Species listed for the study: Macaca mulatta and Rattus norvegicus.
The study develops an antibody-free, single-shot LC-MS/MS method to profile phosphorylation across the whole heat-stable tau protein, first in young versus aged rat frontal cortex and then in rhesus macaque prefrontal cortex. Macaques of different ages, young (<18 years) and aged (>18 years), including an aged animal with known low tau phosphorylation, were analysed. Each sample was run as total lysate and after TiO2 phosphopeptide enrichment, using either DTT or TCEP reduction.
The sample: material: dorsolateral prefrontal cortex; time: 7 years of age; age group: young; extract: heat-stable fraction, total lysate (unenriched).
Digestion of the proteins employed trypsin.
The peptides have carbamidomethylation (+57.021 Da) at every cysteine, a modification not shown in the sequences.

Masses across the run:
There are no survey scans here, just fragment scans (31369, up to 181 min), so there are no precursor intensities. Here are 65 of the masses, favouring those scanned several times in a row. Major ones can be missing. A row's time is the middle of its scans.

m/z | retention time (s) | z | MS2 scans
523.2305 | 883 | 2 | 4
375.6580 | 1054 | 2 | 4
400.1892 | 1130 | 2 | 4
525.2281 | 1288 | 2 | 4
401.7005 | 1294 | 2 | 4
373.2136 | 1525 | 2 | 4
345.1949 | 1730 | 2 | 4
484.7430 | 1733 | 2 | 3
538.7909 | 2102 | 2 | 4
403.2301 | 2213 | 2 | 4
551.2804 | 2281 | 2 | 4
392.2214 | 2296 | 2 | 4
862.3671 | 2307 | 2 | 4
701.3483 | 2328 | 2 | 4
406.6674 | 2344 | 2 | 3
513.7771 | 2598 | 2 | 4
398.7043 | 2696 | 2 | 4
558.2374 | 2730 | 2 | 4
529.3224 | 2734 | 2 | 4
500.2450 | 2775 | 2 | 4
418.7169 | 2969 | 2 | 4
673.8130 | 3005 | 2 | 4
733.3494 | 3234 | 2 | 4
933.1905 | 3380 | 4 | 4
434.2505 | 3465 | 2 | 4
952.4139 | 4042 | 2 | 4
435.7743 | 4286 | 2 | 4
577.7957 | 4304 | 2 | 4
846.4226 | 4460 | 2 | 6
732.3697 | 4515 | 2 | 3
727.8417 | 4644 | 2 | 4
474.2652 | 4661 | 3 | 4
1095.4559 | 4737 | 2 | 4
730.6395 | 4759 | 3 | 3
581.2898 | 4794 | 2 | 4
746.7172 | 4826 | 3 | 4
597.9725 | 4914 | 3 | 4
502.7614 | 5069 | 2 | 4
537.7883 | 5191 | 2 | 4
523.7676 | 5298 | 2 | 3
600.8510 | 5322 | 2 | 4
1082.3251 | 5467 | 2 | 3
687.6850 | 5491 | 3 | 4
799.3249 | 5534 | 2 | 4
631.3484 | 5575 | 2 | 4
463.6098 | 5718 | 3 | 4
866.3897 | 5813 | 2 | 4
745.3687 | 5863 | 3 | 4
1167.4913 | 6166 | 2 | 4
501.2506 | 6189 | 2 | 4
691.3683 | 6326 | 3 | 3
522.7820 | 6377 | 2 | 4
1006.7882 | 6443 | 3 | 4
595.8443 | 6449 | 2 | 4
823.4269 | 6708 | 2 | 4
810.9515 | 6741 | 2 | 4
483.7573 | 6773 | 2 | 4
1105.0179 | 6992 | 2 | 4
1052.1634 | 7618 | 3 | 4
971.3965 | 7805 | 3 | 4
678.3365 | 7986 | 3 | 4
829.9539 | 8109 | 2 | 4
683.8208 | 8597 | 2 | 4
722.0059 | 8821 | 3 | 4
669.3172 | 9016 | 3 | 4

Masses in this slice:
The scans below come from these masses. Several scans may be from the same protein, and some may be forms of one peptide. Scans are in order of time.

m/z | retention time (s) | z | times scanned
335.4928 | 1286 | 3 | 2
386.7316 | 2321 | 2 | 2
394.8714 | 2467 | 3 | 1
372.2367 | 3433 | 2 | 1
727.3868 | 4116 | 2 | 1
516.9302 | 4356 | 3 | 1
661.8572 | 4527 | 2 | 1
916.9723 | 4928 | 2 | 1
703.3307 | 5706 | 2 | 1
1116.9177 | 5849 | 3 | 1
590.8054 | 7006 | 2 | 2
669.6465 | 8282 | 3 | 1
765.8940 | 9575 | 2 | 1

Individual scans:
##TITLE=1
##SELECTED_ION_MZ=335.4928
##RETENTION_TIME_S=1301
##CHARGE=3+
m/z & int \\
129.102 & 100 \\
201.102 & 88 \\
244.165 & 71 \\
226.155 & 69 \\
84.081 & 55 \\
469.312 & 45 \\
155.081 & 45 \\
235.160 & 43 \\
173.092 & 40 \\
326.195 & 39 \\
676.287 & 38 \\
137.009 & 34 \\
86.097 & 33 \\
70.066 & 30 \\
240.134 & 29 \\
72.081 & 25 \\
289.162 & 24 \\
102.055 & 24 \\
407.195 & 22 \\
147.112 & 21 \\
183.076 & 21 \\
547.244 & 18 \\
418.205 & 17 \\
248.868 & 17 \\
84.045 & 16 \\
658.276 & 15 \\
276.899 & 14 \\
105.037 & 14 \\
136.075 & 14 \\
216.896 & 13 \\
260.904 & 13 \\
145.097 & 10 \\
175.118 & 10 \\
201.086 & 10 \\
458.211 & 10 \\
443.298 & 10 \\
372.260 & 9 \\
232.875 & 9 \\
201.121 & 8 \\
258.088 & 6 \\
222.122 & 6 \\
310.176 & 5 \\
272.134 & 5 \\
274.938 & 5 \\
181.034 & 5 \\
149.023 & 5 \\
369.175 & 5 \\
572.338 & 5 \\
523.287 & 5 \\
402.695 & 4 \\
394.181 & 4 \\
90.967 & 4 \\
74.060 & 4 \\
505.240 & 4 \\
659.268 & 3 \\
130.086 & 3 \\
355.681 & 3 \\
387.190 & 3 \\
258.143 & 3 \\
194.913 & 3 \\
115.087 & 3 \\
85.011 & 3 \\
Annotation: 175.118 -> y1 +R, 289.162 -> y2 +N, 418.205 -> y3 +E, 547.244 -> y4 +E, 676.287 -> y5 +E, 402.695 -> y6^2 +K, 201.086 -> b2 +AE, 272.134 -> y2-NH3, 658.276 -> y5-H2O, 394.181 -> y6-NH3^2, 458.211 -> y7-H2O^2, 183.076 -> b2-H2O, 173.092 -> a2, 84.045 -> imm(E-H2O), 84.081 -> imm(K-NH3), 102.055 -> imm(E)
Candidate: AEKEEENR (confident, 99%)
Source protein: Drebrin-like protein (DBNL, A0A1D5QWS7)

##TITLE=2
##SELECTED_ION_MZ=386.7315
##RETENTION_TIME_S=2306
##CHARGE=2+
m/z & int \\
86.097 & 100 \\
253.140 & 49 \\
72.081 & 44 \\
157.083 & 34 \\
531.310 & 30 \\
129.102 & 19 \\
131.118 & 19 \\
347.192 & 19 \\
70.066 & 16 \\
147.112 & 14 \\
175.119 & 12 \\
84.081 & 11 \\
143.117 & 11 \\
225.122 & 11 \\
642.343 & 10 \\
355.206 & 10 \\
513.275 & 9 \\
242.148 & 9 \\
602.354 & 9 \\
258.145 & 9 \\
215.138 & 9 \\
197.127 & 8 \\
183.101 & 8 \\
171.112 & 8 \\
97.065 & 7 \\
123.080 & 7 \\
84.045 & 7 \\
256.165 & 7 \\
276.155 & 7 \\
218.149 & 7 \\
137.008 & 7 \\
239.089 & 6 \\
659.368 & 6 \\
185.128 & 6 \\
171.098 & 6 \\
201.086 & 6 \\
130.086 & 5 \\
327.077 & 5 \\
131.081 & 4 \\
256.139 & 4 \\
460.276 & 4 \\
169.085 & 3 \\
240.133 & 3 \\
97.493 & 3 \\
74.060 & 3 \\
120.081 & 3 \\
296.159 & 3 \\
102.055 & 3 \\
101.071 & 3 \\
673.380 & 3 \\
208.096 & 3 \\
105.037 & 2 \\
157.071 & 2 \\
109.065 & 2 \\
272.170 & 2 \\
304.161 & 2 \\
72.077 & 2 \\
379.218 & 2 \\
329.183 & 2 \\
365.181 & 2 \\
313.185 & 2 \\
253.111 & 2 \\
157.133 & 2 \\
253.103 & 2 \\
Annotation: 147.112 -> y1 +K, 276.155 -> y2 +E, 347.192 -> y3 +A, 460.276 -> y4 +I, 531.310 -> y5 +A, 659.368 -> y6 +Q, 242.148 -> b2 +LQ, 313.185 -> b3 +A, 129.102 -> y1-H2O, 130.086 -> y1-NH3, 258.145 -> y2-H2O, 329.183 -> y3-H2O, 642.343 -> y6-NH3, 225.122 -> b2-NH3, 296.159 -> b3-NH3, 256.165 -> int(AIA), 84.045 -> imm(E-H2O), 84.081 -> imm(K-NH3), 86.097 -> imm(L/I), 101.071 -> imm(Q), 102.055 -> imm(E)
Candidate: LQAIAEK (fairly confident, 90%)
Source protein: Paralemmin-1 (PALM, A0A1D5QN16)

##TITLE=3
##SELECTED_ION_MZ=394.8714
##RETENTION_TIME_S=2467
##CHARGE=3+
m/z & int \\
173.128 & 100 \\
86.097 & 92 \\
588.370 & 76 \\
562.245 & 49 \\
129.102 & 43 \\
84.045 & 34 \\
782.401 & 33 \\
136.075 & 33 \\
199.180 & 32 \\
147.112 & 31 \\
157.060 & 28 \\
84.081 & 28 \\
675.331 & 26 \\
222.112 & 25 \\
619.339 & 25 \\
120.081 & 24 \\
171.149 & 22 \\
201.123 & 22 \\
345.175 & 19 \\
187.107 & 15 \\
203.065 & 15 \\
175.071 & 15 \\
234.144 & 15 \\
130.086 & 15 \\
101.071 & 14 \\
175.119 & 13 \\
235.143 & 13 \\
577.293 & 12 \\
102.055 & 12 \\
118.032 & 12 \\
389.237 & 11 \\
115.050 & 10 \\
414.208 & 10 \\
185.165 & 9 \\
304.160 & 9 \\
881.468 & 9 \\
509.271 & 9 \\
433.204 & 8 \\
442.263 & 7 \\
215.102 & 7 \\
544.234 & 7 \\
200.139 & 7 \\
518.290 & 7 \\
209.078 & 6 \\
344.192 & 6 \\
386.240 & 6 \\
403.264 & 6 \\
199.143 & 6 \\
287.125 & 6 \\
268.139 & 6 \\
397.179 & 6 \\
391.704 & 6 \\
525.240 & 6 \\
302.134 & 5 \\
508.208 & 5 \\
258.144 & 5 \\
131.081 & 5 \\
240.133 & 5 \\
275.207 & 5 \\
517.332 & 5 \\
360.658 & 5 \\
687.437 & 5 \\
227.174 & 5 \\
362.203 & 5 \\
Annotation: 147.112 -> y1 +K, 275.207 -> y2 +K, 403.264 -> y3 +Q, 518.290 -> y4 +D, 619.339 -> y5 +T, 782.401 -> y6 +Y, 391.704 -> y6^2, 881.468 -> y7 +V, 203.065 -> b2 +SD, 302.134 -> b3 +V, 129.102 -> y1-H2O, 130.086 -> y1-NH3, 386.240 -> y3-NH3, 175.071 -> a2, 84.045 -> imm(Q-NH3), 84.081 -> imm(K-NH3), 101.071 -> imm(Q), 136.075 -> imm(Y)
Candidate: SDVVYTDQKK (confident, 99%)
Source protein: Alpha-1-acid glycoprotein (EGK_07394, G7NG41)
Probable co-eluting peptide: TVAKLEK (2+), giving 201.123 -> b2, 389.237 -> y3, 517.332 -> y4, 588.370 -> y5, 687.437 -> y6

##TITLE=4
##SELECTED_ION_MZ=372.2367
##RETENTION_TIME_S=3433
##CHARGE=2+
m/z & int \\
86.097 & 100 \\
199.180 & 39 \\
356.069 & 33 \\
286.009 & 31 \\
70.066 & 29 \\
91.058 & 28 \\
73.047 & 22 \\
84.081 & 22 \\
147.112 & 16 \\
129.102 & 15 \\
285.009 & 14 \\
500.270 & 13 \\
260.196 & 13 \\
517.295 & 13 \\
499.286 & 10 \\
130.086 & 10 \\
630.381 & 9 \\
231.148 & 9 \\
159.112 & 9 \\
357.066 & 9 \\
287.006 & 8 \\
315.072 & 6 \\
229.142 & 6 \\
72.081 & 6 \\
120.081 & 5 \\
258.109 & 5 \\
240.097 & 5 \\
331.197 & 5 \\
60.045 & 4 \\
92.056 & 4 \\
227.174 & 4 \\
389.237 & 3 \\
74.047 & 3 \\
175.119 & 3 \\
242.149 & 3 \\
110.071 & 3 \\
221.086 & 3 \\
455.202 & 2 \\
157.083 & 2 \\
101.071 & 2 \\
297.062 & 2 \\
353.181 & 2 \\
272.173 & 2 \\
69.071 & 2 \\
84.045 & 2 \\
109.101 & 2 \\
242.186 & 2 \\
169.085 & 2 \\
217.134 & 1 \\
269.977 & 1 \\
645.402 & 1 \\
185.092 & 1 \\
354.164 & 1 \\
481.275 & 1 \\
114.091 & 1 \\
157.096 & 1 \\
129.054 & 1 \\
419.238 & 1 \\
Annotation: no assignments
Candidate: not identified

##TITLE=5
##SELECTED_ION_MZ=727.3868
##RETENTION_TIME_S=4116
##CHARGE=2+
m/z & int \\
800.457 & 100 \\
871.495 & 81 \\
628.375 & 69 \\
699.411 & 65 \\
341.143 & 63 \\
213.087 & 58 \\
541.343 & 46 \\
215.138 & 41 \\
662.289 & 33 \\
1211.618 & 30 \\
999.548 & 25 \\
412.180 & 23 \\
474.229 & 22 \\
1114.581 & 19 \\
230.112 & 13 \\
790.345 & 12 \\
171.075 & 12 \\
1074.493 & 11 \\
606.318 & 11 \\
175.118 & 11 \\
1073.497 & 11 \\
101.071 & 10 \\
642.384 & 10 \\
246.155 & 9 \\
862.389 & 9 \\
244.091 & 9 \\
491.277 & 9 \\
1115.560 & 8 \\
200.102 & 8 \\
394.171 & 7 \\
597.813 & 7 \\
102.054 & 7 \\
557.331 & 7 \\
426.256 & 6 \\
Annotation: 175.118 -> y1 +R, 246.155 -> y2 +A, 541.343 -> y5 +PVV, 628.375 -> y6 +S, 699.411 -> y7 +A, 800.457 -> y8 +T, 871.495 -> y9 +A, 999.548 -> y10 +Q, 1114.581 -> y11 +D, 606.318 -> y12^2 +P, 491.277 -> y10-H2O^2, 102.054 -> a1, 215.138 -> a2, 200.102 -> int(QA), 213.087 -> int(PD), 244.091 -> int(DQ), 341.143 -> int(PDQ), 412.180 -> int(PDQA), 101.071 -> imm(Q)
Candidate: ELPDQATASPVVAR (confident, 99%)
Source protein: WD repeat-containing protein 44 (WDR44, H9ZAC9)

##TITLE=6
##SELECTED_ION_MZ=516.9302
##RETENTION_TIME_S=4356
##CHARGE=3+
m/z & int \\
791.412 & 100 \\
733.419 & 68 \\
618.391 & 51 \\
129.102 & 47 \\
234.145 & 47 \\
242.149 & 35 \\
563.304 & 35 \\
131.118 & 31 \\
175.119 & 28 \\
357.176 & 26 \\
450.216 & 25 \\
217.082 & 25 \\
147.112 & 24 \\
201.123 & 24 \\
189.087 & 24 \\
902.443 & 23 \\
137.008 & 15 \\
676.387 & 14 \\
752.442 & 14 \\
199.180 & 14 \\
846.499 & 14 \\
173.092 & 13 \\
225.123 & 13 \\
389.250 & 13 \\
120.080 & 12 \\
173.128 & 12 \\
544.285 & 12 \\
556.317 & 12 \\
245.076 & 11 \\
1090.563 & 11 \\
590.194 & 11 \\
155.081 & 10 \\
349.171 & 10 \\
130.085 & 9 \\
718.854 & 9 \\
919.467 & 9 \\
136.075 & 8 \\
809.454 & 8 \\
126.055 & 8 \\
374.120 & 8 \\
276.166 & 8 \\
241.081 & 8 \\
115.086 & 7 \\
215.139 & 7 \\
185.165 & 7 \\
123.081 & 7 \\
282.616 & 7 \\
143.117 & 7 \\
Annotation: 175.119 -> y1 +R, 276.166 -> y2 +T, 389.250 -> y3 +L, 618.391 -> y5 +TK, 733.419 -> y6 +D, 846.499 -> y7 +L, 1090.563 -> y9 +DE, 201.123 -> b2 +IS, 173.128 -> a2, 374.120 -> int(EED)
Candidate: ISEEDELDTKLTR (confident, 99%)
Source protein: Astrocytic phosphoprotein PEA-15 (Pea15, Q5U318, Rattus norvegicus)

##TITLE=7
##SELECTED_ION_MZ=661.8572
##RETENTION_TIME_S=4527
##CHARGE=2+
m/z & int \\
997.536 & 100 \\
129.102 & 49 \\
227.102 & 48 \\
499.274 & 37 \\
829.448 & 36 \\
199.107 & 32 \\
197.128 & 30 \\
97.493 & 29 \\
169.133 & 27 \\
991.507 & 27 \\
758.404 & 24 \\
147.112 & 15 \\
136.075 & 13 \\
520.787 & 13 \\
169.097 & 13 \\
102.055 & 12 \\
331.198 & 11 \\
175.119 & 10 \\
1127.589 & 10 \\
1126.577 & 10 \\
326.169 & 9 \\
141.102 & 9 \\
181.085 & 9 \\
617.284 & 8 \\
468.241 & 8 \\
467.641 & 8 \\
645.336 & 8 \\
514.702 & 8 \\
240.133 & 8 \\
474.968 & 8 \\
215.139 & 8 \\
Annotation: 175.119 -> y1 +R, 645.336 -> y5, 758.404 -> y6 +L, 829.448 -> y7 +A, 997.536 -> y9 +PA, 499.274 -> y9^2, 1126.577 -> y10 +E, 197.128 -> b2 +VP, 326.169 -> b3 +E, 169.133 -> a2, 141.102 -> int(PA-CO), 169.097 -> int(PA), 199.107 -> int(PE-CO), 227.102 -> int(PE), 240.133 -> int(PAA), 468.241 -> int(PAALD), 102.055 -> imm(E), 1127.589 -> y10+i
Candidate: VPEPAALDQVQR (confident, 99%)
Source protein: NAC alpha domain containing (NACAD, A0A1D5RG26)

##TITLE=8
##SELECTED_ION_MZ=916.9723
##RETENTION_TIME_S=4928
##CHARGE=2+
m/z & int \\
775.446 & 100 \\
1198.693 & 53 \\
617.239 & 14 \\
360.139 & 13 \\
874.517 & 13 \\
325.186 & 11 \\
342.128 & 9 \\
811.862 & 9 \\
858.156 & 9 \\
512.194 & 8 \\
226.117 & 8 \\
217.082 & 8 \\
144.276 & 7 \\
Annotation: 775.446 -> y7, 874.517 -> y8 +V, 1198.693 -> y11 +PQV, 360.139 -> b3 +[Acetyl]-TSE, 342.128 -> b3-H2O, 617.239 -> b6-H2O, 217.082 -> int(SE), 226.117 -> int(PQ), 325.186 -> int(PQV)
Candidate: [Acetyl]-TSESTSPQVVPPLHSPK (fairly confident, 90%)
Source protein: Cold shock domain containing C2 (CSDC2, G7N3Z2)

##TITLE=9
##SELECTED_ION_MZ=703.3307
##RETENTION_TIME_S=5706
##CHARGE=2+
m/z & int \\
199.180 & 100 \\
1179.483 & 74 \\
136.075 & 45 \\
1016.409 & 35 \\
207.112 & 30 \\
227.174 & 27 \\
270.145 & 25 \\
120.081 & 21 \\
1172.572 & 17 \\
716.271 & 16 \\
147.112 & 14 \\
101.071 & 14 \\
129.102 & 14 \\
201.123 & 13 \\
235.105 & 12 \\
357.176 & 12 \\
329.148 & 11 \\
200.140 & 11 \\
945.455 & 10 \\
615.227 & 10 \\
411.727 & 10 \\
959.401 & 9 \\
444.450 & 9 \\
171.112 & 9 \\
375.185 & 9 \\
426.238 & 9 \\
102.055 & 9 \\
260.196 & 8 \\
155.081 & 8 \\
Annotation: no assignments
Candidate: not identified

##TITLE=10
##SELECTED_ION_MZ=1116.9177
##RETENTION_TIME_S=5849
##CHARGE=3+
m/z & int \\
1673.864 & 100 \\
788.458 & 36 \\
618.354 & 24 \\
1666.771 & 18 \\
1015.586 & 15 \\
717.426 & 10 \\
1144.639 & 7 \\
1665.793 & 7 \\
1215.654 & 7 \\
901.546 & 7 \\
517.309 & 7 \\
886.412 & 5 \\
Annotation: 1673.864 -> b16
Candidate: ANSLQLLSPQPGEQLPPEMTVARPSVKESSR at M+2 (doubtful, 25%); AN[Deamidated]SLQLLSPQPGEQLPPEMTVARPSVKESSR at M+1 (doubtful, 10%); TSLASSIGRPMTGAIQDGVTRPMTAVRAAGFTK (doubtful, 10%)
Source protein: Cyclin-dependent kinase-like 5 (Cdkl5, A0ABK0LP10, Rattus norvegicus), if the peptide is right

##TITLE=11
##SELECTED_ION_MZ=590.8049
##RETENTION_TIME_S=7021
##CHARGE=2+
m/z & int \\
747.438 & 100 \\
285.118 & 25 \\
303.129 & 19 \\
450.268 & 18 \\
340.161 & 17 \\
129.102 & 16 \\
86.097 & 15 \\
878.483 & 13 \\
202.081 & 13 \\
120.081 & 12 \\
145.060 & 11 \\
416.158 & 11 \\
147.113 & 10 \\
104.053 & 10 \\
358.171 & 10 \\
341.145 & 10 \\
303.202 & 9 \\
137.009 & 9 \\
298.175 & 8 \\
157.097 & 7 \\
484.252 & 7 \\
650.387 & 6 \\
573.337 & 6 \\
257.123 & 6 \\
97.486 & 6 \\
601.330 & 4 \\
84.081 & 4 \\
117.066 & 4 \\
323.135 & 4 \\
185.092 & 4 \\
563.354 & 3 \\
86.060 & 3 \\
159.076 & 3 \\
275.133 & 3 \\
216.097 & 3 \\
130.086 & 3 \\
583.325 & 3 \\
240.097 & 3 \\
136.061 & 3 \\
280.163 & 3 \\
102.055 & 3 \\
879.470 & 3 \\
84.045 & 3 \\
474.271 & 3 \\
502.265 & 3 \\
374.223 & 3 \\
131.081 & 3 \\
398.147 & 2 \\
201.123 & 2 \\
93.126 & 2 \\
Annotation: 147.113 -> y1 +K, 303.202 -> y3 +GV, 450.268 -> y4 +F, 563.354 -> y5 +I, 650.387 -> y6 +S, 747.438 -> y7 +P, 374.223 -> y7^2, 878.483 -> y8 +M, 145.060 -> b2 +SG, 202.081 -> b3 +G, 303.129 -> b4 +T, 129.102 -> y1-H2O, 130.086 -> y1-NH3, 285.118 -> b4-H2O, 416.158 -> b5-H2O, 117.066 -> a2, 275.133 -> a4, 131.081 -> int(GT-CO), 157.097 -> int(GV), 159.076 -> int(GT), 185.092 -> int(PS), 201.123 -> int(SI), 216.097 -> int(GGT), 280.163 -> int(PSI-H2O), 298.175 -> int(PSI), 502.265 -> int(PSIFG), 601.330 -> int(PSIFGV), 84.081 -> imm(K-NH3), 86.097 -> imm(L/I), 104.053 -> imm(M), 120.081 -> imm(F)
Candidate: SGGTMPSIFGVK (confident, 99%)
Source protein: APC membrane recruitment protein 2 (AMER2, F7HQM9)

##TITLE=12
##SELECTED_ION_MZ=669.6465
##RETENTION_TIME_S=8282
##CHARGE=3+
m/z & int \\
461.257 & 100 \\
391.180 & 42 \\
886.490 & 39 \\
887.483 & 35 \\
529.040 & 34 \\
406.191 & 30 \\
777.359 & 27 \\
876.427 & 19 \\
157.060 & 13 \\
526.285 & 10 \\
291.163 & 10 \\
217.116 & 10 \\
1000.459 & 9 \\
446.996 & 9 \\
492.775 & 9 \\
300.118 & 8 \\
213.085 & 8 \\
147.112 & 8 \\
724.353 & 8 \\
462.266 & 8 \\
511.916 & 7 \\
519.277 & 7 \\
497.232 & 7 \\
Annotation: 147.112 -> y1 +K, 291.163 -> y3 +SG, 406.191 -> y4 +N[Deamidated], 519.277 -> y5 +L, 777.359 -> y7 +EE, 876.427 -> y8 +V, 1000.459 -> b11, 497.232 -> b6-H2O, 724.353 -> b9-H2O
Candidate: VAGTGEGGLEEMVEELN[Deamidated]SGK (fairly confident, 90%)
Source protein: Drebrin-like protein (DBNL, A0A1D5QWS7)

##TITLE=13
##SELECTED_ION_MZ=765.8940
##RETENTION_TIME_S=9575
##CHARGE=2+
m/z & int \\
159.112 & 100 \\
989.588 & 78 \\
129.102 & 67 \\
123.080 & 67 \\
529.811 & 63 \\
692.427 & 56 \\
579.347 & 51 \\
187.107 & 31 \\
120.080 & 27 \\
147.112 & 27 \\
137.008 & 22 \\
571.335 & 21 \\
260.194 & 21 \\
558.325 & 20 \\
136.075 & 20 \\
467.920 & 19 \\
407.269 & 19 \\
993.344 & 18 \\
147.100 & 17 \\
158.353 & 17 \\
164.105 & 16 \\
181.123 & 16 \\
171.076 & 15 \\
Annotation: 147.112 -> y1 +K, 260.194 -> y2 +L, 407.269 -> y3 +F, 579.347 -> y5 +TA, 692.427 -> y6 +L, 989.588 -> y9 +PSI, 187.107 -> b2 +SV, 129.102 -> y1-H2O, 529.811 -> y10-H3PO4^2, 159.112 -> a2, 120.080 -> imm(F)
Candidate: SVSTS[Phospho]PSILTAFLK (fairly confident, 90%)
Source protein: GPRIN family member 3 (GPRIN3, A0A5F7ZUZ2)

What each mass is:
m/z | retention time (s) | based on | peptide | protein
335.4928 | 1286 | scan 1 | AEKEEENR | DBNL
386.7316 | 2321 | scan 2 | LQAIAEK | PALM
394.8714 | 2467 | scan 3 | SDVVYTDQKK | Alpha-1-acid glycoprotein (G7NG41)
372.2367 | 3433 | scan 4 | unlabelled | -
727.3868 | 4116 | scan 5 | ELPDQATASPVVAR | WDR44
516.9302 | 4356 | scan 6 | ISEEDELDTKLTR | Pea15
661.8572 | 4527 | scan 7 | VPEPAALDQVQR | NACAD
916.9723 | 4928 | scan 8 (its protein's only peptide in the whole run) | [Acetyl]-TSESTSPQVVPPLHSPK | CSDC2 (rests on one peptide)
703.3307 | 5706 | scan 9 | unlabelled | -
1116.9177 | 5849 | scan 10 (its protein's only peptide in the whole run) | ANSLQLLSPQPGEQLPPEMTVARPSVKESSR at M+2 (only a guess) | Cdkl5, if the peptide is right (rests on one peptide)
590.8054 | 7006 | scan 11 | SGGTMPSIFGVK | AMER2
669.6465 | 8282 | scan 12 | VAGTGEGGLEEMVEELN[Deamidated]SGK | DBNL
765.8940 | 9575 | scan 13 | SVSTS[Phospho]PSILTAFLK | GPRIN3

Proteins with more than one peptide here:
- Scans 1 and 12: 2 peptides of Drebrin-like protein (DBNL, A0A1D5QWS7). These scans cover residues 42-61 and 183-190 of its 388 residues.